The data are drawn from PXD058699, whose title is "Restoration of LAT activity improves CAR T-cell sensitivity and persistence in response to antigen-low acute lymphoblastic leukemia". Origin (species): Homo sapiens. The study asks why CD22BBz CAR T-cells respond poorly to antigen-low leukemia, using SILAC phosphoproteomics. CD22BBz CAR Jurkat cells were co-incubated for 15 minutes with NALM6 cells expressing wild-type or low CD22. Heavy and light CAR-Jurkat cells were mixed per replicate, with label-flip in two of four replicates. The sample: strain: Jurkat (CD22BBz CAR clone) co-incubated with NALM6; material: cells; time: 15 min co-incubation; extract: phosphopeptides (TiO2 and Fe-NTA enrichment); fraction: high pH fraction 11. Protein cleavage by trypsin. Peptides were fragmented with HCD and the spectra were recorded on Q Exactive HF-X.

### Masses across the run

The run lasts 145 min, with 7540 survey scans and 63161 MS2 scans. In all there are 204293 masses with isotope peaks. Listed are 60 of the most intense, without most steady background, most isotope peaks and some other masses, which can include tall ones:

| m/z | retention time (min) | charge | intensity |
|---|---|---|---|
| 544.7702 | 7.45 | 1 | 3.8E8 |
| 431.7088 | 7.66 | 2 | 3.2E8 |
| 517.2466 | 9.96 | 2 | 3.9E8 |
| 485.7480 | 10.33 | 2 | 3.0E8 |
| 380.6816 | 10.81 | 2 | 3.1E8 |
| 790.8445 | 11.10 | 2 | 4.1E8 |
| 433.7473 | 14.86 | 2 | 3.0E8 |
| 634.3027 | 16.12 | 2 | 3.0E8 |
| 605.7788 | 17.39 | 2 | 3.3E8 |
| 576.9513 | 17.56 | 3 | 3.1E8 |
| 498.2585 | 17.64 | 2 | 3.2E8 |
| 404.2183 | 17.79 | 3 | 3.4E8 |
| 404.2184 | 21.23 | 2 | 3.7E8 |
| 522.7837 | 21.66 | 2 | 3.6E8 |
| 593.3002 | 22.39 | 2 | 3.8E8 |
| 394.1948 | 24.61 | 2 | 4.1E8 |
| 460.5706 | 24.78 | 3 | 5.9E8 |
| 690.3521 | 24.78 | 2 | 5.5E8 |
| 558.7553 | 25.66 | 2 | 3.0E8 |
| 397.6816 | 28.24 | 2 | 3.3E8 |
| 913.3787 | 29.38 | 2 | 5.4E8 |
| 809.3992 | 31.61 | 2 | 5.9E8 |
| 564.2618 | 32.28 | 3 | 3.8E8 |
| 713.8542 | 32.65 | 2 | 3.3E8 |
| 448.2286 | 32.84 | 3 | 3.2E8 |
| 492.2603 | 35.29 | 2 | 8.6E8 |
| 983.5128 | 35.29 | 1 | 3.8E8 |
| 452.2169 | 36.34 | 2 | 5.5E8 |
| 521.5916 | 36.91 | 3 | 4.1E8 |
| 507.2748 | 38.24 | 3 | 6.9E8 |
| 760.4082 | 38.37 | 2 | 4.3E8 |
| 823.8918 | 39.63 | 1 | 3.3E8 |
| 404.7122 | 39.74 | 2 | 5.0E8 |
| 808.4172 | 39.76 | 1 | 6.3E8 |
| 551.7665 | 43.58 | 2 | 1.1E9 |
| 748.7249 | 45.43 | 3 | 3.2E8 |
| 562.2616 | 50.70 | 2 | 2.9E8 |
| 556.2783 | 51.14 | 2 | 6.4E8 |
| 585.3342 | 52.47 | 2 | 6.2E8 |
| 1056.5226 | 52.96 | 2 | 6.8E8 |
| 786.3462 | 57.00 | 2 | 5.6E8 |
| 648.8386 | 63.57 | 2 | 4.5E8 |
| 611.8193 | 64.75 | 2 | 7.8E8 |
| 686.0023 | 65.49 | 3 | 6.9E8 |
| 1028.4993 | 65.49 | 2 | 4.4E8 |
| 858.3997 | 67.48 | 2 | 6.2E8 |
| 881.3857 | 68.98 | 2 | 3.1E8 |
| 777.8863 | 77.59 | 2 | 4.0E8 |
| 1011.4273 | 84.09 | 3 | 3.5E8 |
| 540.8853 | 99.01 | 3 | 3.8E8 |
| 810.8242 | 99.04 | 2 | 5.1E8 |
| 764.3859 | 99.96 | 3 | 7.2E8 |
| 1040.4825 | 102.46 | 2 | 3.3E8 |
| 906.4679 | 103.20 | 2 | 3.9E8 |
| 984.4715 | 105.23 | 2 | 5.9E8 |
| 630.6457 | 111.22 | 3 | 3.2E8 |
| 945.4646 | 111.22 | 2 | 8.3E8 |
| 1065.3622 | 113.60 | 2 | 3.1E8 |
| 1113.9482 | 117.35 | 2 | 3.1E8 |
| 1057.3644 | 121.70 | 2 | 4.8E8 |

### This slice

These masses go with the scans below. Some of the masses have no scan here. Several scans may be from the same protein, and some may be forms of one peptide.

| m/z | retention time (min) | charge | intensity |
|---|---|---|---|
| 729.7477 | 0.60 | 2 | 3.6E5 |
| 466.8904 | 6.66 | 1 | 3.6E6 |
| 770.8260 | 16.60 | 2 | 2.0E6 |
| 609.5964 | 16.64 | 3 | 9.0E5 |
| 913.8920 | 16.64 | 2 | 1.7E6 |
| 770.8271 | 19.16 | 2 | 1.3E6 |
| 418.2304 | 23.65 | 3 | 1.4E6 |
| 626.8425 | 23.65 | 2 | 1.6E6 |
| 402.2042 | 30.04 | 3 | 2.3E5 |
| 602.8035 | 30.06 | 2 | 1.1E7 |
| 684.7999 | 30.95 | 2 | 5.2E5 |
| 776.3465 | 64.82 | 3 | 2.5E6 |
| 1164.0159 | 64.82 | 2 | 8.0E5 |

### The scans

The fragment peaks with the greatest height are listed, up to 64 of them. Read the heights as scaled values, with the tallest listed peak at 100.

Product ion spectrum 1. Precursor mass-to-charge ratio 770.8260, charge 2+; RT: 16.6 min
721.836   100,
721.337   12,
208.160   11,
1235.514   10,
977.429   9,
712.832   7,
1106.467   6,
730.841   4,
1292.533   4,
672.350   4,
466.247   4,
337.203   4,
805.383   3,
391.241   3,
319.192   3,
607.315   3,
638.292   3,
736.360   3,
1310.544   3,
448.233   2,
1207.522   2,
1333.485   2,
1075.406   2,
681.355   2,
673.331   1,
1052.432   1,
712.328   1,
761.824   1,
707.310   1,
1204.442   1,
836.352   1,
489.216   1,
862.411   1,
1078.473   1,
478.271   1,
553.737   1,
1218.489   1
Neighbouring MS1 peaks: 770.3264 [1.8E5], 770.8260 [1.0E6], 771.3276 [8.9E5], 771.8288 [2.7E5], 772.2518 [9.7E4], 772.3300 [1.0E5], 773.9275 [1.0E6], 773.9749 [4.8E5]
Matched peaks: 208.160 y(2) +GK[+4.0251] | 337.203 y(3) +E | 466.247 y(4) +E | 638.292 y(6) +GD | 391.241 b(3) +R[+6.0201]VE | 478.271 b(4) +S | 607.315 b(5) +E | 736.360 b(6) +E | 1075.406 b(9) +S[+79.9663]GD | 1204.442 b(10) +E | 1333.485 b(11) +E | 319.192 y(3)-H2O | 448.233 y(4)-H2O | 707.310 y(7)-H3PO4 | 836.352 y(8)-H3PO4 | 1052.432 y(10)-H3PO4 | 805.383 b(7)-H3PO4 | 862.411 b(8)-H3PO4 | 977.429 b(9)-H3PO4 | 489.216 b(9)-H3PO4++ | 1106.467 b(10)-H3PO4 | 553.737 b(10)-H3PO4++ | 1235.514 b(11)-H3PO4 | 1292.533 b(12)-H3PO4 | 721.836 precursor-H3PO4++ | 761.824 precursor-H2O++
Best hit: R[+6.0201]VESEES[+79.9663]GDEEGK[+4.0251]
Match confidence: 0.99
From: Protein phosphatase 1 regulatory subunit 7 (PPP1R7, Q15435)

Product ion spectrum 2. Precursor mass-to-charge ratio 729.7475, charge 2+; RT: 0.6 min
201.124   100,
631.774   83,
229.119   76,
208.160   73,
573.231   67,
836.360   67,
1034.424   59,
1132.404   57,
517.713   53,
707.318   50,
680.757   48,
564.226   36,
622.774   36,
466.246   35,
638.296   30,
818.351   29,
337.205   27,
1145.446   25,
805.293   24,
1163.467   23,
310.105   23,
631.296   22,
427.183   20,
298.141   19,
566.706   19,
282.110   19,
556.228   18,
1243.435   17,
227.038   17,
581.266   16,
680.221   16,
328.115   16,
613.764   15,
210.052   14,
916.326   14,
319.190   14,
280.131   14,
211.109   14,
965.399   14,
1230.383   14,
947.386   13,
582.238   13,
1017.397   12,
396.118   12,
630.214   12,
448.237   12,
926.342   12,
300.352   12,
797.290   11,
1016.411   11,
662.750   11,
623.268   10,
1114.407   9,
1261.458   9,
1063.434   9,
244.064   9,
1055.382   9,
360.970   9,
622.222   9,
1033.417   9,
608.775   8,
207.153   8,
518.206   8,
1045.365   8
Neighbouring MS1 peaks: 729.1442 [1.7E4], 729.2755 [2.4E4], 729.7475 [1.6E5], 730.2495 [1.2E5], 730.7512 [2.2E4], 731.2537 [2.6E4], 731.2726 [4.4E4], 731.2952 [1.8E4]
Against scan 1, the neutral mass is about 82.16 Da lighter. The peaks in common include scan 1's y(2), y(3), y(4) and y(6). Moved by the same mass: that scan's b(4) to 396.118 (b(3) here).
Matched peaks: 208.160 y(2) +GK[+4.0251] | 337.205 y(3) +E | 466.246 y(4) +E | 581.266 y(5) +D | 638.296 y(6) +G | 805.293 y(7) +S[+79.9663] | 1230.383 y(10) +S[+79.9663]EE | 680.221 y(11)++ +E | 229.119 b(2) +VE | 396.118 b(3) +S[+79.9663] | 319.190 y(3)-H2O | 448.237 y(4)-H2O | 707.318 y(7)-H3PO4 | 836.360 y(8)-H3PO4 | 916.326 y(8)-H2O | 965.399 y(9)-H3PO4 | 1045.365 y(9)-H2O | 1132.404 y(10)-H3PO4 | 566.706 y(10)-H3PO4++ | 1261.458 y(11)-H3PO4 | 211.109 b(2)-H2O | 298.141 b(3)-H3PO4 | 427.183 b(4)-H3PO4 | 556.228 b(5)-H3PO4 | 201.124 a(2) | 680.757 precursor-H3PO4++
Best hit: VES[+79.9663]EES[+79.9663]GDEEGK[+4.0251]
Match confidence: 0.99
From: Protein phosphatase 1 regulatory subunit 7 (PPP1R7, Q15435)

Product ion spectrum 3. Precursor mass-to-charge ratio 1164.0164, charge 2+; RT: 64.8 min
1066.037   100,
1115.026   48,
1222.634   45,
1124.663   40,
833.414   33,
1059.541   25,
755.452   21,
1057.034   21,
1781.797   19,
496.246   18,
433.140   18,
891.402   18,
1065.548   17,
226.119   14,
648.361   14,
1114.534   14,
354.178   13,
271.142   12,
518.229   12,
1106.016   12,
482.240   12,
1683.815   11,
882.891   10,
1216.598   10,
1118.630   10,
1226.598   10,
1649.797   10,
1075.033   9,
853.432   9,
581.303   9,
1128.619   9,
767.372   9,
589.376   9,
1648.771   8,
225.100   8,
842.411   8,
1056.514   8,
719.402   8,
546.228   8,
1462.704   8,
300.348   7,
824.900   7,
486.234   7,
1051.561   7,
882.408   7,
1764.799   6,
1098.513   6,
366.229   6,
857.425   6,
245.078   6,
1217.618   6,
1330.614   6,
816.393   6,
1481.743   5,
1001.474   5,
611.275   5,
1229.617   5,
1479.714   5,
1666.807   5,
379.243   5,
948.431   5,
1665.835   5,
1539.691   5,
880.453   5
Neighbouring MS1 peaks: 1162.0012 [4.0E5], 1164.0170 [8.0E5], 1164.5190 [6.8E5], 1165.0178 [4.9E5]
Matched peaks: 496.246 y(4) | 611.275 y(5) +D | 225.100 b(2) +HS | 482.240 b(5) +SGI | 581.303 b(6) +V | 767.372 b(8) +AD | 880.453 b(9) +L | 1462.704 y(12)-H3PO4 | 1648.771 y(14)-H3PO4 | 1115.026 precursor-H3PO4++
Best hit: HSSGIVADLS[+79.9663]EQS[+79.9663]LK[+4.0251]DGEER[+6.0201]
Match confidence: 0.90
From: Protein phosphatase 1 regulatory subunit 7 (PPP1R7, Q15435)

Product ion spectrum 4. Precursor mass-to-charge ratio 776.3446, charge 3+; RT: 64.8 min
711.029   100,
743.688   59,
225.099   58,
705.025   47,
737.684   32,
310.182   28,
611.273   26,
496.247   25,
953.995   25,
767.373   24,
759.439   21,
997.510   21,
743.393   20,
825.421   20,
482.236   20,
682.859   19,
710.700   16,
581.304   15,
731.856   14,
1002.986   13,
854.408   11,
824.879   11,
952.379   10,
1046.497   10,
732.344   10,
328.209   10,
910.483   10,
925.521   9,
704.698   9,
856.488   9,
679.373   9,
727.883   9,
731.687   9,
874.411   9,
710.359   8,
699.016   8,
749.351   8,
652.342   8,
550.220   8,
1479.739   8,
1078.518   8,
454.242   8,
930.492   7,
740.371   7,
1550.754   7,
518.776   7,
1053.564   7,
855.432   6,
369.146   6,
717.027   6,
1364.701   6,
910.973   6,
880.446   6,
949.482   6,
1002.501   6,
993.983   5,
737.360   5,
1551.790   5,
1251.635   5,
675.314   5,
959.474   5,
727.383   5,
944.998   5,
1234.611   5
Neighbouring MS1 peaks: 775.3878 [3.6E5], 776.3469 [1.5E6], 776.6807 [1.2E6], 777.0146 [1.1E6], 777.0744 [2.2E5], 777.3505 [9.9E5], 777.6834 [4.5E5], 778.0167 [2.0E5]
Same neutral mass as scan 3, at another charge and at about the same time. Recurring here: scan 3's b(2), b(5), b(6), b(8), b(9), y(4) and y(5).
Matched peaks: 310.182 y(2) +ER[+6.0201] | 496.247 y(4) +GE | 611.273 y(5) +D | 743.393 y(6) +K[+4.0251] | 225.099 b(2) +HS | 482.236 b(5) +SGI | 581.304 b(6) +V | 652.342 b(7) +A | 767.373 b(8) +D | 880.446 b(9) +L | 1053.564 y(9)-H3PO4 | 824.879 y(14)-H3PO4++ | 874.411 y(15)-H3PO4++ | 1002.986 y(18)-H3PO4++ | 1046.497 y(19)-H3PO4++ | 949.482 b(10)-H3PO4 | 1078.518 b(11)-H3PO4 | 454.242 a(5) | 743.688 precursor-H3PO4+++
Best hit: HSSGIVADLS[+79.9663]EQS[+79.9663]LK[+4.0251]DGEER[+6.0201]
Match confidence: 0.99
From: Protein phosphatase 1 regulatory subunit 7 (PPP1R7, Q15435)

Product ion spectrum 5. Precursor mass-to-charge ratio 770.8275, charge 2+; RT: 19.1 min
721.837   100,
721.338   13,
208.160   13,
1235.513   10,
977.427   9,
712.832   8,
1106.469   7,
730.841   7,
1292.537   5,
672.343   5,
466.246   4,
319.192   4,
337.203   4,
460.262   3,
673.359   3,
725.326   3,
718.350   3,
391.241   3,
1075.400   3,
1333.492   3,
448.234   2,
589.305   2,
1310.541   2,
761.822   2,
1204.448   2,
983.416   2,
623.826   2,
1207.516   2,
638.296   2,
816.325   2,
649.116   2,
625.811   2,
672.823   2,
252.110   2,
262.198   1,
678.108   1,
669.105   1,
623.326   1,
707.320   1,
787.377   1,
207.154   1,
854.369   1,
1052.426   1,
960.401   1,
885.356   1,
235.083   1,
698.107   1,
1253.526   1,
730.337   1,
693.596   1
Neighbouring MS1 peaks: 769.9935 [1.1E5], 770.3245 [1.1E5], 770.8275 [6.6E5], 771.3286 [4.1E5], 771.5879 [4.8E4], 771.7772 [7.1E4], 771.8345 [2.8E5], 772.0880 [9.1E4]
Same precursor as scan 1, but 3 min later. A modification may sit on another residue here, which would move the fragments between the two sites. The peaks in common include scan 1's b(3), b(9), b(10), b(11), y(2), y(3), y(4) and y(6).
Matched peaks: 208.160 y(2) +GK[+4.0251] | 337.203 y(3) +E | 466.246 y(4) +E | 638.296 y(6) +GD | 725.326 y(7) +S | 854.369 y(8) +E | 983.416 y(9) +E | 262.198 b(2) +R[+6.0201]V | 391.241 b(3) +E | 816.325 b(6) +S[+79.9663]EE | 1075.400 b(9) +SGD | 1204.448 b(10) +E | 1333.492 b(11) +E | 319.192 y(3)-H2O | 448.234 y(4)-H2O | 707.320 y(7)-H2O | 1052.426 y(10)-H3PO4 | 460.262 b(4)-H3PO4 | 589.305 b(5)-H3PO4 | 718.350 b(6)-H3PO4 | 977.427 b(9)-H3PO4 | 1106.469 b(10)-H3PO4 | 1235.513 b(11)-H3PO4 | 1292.537 b(12)-H3PO4 | 721.837 precursor-H3PO4++ | 761.822 precursor-H2O++
Best hit: R[+6.0201]VES[+79.9663]EESGDEEGK[+4.0251]
Match confidence: 0.99
From: Protein phosphatase 1 regulatory subunit 7 (PPP1R7, Q15435)

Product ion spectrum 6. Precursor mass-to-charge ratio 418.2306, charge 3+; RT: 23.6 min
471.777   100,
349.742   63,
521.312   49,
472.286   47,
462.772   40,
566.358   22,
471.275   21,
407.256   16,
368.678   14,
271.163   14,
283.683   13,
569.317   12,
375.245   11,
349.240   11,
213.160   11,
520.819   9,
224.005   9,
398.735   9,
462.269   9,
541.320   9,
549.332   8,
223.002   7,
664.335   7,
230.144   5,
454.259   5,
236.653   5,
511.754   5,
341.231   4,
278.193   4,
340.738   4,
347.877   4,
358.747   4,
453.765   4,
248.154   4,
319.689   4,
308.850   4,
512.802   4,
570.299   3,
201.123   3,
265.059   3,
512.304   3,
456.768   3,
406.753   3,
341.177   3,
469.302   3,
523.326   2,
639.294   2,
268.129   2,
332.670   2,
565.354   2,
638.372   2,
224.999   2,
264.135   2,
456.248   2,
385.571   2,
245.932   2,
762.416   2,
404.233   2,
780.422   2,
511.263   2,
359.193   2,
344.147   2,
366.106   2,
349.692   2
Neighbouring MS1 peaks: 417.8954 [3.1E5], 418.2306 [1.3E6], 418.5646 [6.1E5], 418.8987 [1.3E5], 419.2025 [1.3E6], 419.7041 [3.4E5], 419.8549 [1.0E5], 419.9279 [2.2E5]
Matched peaks: 664.335 y(5) | 332.670 y(5)++ | 398.735 y(6)++ +K[+4.0251] | 456.248 y(7)++ +D | 570.299 y(9)++ +VE | 213.160 b(2) +LV | 469.302 y(4)-H3PO4 | 566.358 y(5)-H3PO4 | 283.683 y(5)-H3PO4++ | 349.742 y(6)-H3PO4++ | 407.256 y(7)-H3PO4++ | 471.777 y(8)-H3PO4++ | 511.754 y(8)-H2O++ | 521.312 y(9)-H3PO4++ | 385.571 precursor-H3PO4+++ | 248.154 int. DK[+4.0251] | 344.147 int. VED
Best hit: LVEDK[+4.0251]PGS[+79.9663]R[+6.0201]R[+6.0201]
Match confidence: 0.99
From: Serine/arginine-rich splicing factor 4 (SRSF4, Q08170)

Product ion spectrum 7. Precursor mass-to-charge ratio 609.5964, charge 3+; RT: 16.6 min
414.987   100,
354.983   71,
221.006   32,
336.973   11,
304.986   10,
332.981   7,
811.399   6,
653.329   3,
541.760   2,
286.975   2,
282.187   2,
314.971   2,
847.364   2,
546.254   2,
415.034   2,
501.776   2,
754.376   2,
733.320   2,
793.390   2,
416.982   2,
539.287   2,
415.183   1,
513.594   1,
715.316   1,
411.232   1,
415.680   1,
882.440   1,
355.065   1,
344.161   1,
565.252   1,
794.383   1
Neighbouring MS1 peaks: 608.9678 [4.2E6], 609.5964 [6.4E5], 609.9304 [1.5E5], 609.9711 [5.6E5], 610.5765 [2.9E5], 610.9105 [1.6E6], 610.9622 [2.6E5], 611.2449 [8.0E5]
Matched peaks: 282.187 y(2) +TR[+6.0201] | 411.232 y(3) +E | 539.287 y(4) +Q | 653.329 y(5) +N | 754.376 y(6) +T | 811.399 y(7) +G | 882.440 y(8) +A | 793.390 y(7)-H2O | 794.383 y(7)-NH3 | 733.320 b(7)-H3PO4 | 847.364 b(8)-H3PO4
Best hit: EGR[+6.0201]GES[+79.9663]ENAGTNQETR[+6.0201]
Match confidence: 0.90
From: Serine/arginine-rich splicing factor 4 (SRSF4, Q08170)

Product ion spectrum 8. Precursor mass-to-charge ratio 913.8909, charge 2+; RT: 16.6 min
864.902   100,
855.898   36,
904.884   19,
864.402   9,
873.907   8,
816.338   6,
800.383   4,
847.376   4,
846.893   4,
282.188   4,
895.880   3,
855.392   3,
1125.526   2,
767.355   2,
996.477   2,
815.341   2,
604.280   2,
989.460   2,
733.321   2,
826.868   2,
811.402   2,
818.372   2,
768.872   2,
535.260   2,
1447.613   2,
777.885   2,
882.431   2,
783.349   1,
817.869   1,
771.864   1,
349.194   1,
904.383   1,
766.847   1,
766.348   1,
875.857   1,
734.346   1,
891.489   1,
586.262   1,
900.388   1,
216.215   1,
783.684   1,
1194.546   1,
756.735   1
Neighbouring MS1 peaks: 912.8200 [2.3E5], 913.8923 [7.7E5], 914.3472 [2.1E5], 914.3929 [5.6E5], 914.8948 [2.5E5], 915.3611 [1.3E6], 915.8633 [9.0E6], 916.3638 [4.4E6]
Same neutral mass as scan 7, at another charge and at about the same time. The peaks in common include that scan's y(2), y(7) and y(8).
Matched peaks: 282.188 y(2) +TR[+6.0201] | 811.402 y(7) | 882.431 y(8) +A | 996.477 y(9) +N | 1125.526 y(10) +E | 349.194 b(3) +EGR[+6.0201] | 535.260 b(5) +GE | 1194.546 y(11)-H3PO4 | 771.864 y(14)-H3PO4++ | 800.383 y(15)-H3PO4++ | 604.280 b(6)-H3PO4 | 733.321 b(7)-H3PO4 | 1447.613 b(14)-H3PO4 | 864.902 precursor-H3PO4++ | 904.884 precursor-H2O++
Best hit: EGR[+6.0201]GES[+79.9663]ENAGTNQETR[+6.0201]
Match confidence: 0.99
From: Serine/arginine-rich splicing factor 4 (SRSF4, Q08170)

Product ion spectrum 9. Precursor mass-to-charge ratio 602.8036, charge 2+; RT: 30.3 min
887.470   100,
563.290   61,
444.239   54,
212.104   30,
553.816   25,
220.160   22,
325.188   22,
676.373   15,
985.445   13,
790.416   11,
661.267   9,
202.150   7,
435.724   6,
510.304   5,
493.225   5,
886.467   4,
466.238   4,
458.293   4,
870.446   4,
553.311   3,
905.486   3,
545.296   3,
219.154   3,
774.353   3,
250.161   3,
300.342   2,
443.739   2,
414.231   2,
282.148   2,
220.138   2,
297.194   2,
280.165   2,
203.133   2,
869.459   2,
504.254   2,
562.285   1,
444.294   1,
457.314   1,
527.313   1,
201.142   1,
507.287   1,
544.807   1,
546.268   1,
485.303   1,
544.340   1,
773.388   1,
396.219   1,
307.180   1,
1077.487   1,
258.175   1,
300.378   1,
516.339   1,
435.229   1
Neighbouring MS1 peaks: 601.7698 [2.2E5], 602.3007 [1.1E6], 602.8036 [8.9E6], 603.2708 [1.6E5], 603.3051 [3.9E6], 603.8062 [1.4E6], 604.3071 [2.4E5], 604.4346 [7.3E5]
Matched peaks: 661.267 y(5) | 774.353 y(6) +L | 985.445 y(8) +PN | 493.225 y(8)++ | 220.160 b(2) +SK[+4.0251] | 544.340 b(5) +PNL | 250.161 y(2)-H3PO4 | 466.238 y(4)-H3PO4 | 563.290 y(5)-H3PO4 | 282.148 y(5)-H3PO4++ | 676.373 y(6)-H3PO4 | 790.416 y(7)-H3PO4 | 887.470 y(8)-H3PO4 | 444.239 y(8)-H3PO4++ | 510.304 y(9)-H3PO4++ | 202.150 b(2)-H2O | 203.133 b(2)-NH3 | 414.231 b(4)-NH3 | 527.313 b(5)-NH3 | 553.816 precursor-H3PO4++ | 212.104 int. PN | 325.188 int. PNL
Best hit: SK[+4.0251]PNLPSES[+79.9663]R[+6.0201]
Match confidence: 0.75
Not ruled out: SK[+4.0251]PNLPS[+79.9663]ESR[+6.0201] (0.20)
From: Serine/arginine-rich splicing factor 4 (SRSF4, Q08170)

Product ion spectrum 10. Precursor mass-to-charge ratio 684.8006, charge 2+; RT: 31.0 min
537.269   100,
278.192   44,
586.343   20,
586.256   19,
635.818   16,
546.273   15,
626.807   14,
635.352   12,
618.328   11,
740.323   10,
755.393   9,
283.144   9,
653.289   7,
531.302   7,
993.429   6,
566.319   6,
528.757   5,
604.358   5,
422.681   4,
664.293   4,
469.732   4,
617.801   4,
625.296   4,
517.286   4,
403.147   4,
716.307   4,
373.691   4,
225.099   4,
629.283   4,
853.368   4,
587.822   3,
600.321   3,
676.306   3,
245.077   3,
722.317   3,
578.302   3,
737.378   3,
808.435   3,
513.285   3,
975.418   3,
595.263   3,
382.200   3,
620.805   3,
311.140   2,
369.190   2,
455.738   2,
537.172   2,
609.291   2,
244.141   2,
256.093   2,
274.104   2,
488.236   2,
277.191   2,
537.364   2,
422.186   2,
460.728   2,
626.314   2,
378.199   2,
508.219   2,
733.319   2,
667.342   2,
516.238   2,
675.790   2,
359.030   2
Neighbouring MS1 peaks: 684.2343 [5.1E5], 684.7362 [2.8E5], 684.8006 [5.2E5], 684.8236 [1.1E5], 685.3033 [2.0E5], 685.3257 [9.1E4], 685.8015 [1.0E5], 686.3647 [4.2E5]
Matched peaks: 278.192 y(2) +PR[+6.0201] | 716.307 y(6) | 853.368 y(7) +H | 274.104 b(3) +GTD | 403.147 b(4) +E | 653.289 b(6) +LH | 740.323 b(7) +S | 531.302 y(5)-H3PO4 | 618.328 y(6)-H3PO4 | 755.393 y(7)-H3PO4 | 378.199 y(7)-H3PO4++ | 256.093 b(3)-H2O | 722.317 b(7)-H2O | 993.429 b(10)-H3PO4 | 625.296 a(6) | 675.790 precursor-H2O++
Best hit: GTDELHSPSS[+79.9663]PR[+6.0201]
Match confidence: 0.95
From: Tumor protein p53-inducible nuclear protein 1 (TP53INP1, Q96A56)

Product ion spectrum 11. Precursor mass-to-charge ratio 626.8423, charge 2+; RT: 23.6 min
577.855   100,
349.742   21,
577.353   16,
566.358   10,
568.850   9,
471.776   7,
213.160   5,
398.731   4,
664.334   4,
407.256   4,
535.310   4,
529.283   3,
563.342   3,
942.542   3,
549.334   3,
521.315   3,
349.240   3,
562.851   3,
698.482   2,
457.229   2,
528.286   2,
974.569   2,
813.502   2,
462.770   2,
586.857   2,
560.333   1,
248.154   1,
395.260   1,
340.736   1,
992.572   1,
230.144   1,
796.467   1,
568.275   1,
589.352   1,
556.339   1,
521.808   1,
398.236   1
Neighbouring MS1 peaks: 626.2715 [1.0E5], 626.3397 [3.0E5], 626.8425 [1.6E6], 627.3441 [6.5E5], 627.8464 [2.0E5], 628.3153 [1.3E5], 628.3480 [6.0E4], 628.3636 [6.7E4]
Same neutral mass as scan 6, at another charge and at about the same time. The peaks in common include that scan's b(2), y(5) and y(6)++.
Matched peaks: 664.334 y(5) | 398.731 y(6)++ +K[+4.0251] | 213.160 b(2) +LV | 457.229 b(4) +ED | 589.352 b(5) +K[+4.0251] | 566.358 y(5)-H3PO4 | 698.482 y(6)-H3PO4 | 349.742 y(6)-H3PO4++ | 813.502 y(7)-H3PO4 | 407.256 y(7)-H3PO4++ | 942.542 y(8)-H3PO4 | 471.776 y(8)-H3PO4++ | 521.315 y(9)-H3PO4++ | 974.569 b(9)-H3PO4 | 577.855 precursor-H3PO4++ | 248.154 int. DK[+4.0251]
Best hit: LVEDK[+4.0251]PGS[+79.9663]R[+6.0201]R[+6.0201]
Match confidence: 0.99
From: Serine/arginine-rich splicing factor 4 (SRSF4, Q08170)

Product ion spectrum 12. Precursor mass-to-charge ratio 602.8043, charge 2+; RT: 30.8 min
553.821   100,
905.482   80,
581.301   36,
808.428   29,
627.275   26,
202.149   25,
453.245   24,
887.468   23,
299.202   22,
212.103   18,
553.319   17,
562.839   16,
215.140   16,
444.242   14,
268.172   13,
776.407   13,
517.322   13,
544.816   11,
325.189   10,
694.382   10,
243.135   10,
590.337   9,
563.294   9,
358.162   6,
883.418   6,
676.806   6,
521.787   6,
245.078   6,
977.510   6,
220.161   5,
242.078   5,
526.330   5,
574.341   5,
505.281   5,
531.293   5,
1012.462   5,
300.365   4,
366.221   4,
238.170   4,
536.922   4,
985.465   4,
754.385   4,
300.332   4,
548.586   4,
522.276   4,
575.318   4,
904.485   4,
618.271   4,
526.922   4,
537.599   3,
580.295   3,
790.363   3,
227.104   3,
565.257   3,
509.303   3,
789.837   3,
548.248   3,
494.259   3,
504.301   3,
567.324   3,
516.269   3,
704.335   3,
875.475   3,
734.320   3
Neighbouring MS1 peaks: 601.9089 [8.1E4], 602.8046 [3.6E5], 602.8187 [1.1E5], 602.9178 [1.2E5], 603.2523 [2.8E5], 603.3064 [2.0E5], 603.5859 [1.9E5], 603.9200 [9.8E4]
Matched peaks: 268.172 y(2) +SR[+6.0201] | 581.301 y(5) +PSE | 694.382 y(6) +L | 808.428 y(7) +N | 905.482 y(8) +P | 453.245 y(8)++ | 563.294 y(5)-H2O | 887.468 y(8)-H2O | 444.242 y(8)-H2O++ | 202.149 b(2)-H3PO4 | 299.202 b(3)-H3PO4 | 526.330 b(5)-H3PO4 | 704.335 b(6)-NH3 | 553.821 precursor-H3PO4++ | 212.103 int. PN | 325.189 int. PNL
Best hit: S[+79.9663]K[+4.0251]PNLPSESR[+6.0201]
Match confidence: 0.99
From: Serine/arginine-rich splicing factor 4 (SRSF4, Q08170)

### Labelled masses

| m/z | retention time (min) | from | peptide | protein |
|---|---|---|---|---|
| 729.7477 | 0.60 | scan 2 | VES[+79.9663]EES[+79.9663]GDEEGK[+4.0251] | PPP1R7 |
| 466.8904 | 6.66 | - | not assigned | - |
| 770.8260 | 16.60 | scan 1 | R[+6.0201]VESEES[+79.9663]GDEEGK[+4.0251] | PPP1R7 |
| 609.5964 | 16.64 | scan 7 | EGR[+6.0201]GES[+79.9663]ENAGTNQETR[+6.0201] | SRSF4 |
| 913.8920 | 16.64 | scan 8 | EGR[+6.0201]GES[+79.9663]ENAGTNQETR[+6.0201] | SRSF4 |
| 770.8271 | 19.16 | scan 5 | R[+6.0201]VES[+79.9663]EESGDEEGK[+4.0251] | PPP1R7 |
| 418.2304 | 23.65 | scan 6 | LVEDK[+4.0251]PGS[+79.9663]R[+6.0201]R[+6.0201] | SRSF4 |
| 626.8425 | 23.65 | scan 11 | LVEDK[+4.0251]PGS[+79.9663]R[+6.0201]R[+6.0201] | SRSF4 |
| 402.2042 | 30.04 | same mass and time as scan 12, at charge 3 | S[+79.9663]K[+4.0251]PNLPSESR[+6.0201] | SRSF4 |
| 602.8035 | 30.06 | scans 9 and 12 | S[+79.9663]K[+4.0251]PNLPSESR[+6.0201] | SRSF4 |
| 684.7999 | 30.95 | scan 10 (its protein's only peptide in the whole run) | GTDELHSPSS[+79.9663]PR[+6.0201] | TP53INP1 (rests on one peptide) |
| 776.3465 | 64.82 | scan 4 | HSSGIVADLS[+79.9663]EQS[+79.9663]LK[+4.0251]DGEER[+6.0201] | PPP1R7 |
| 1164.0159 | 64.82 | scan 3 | HSSGIVADLS[+79.9663]EQS[+79.9663]LK[+4.0251]DGEER[+6.0201] | PPP1R7 |

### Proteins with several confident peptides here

- Scans 1, 2, 3, 4 and 5: 3 peptides of Protein phosphatase 1 regulatory subunit 7 (PPP1R7, Q15435). These scans cover residues 21-33 and 35-54 of its 360 residues.
- Scans 6, 7, 8, 9, 11 and 12: 3 peptides of Serine/arginine-rich splicing factor 4 (SRSF4, Q08170). These scans cover residues 172-181, 426-441 and 450-459 of its 494 residues.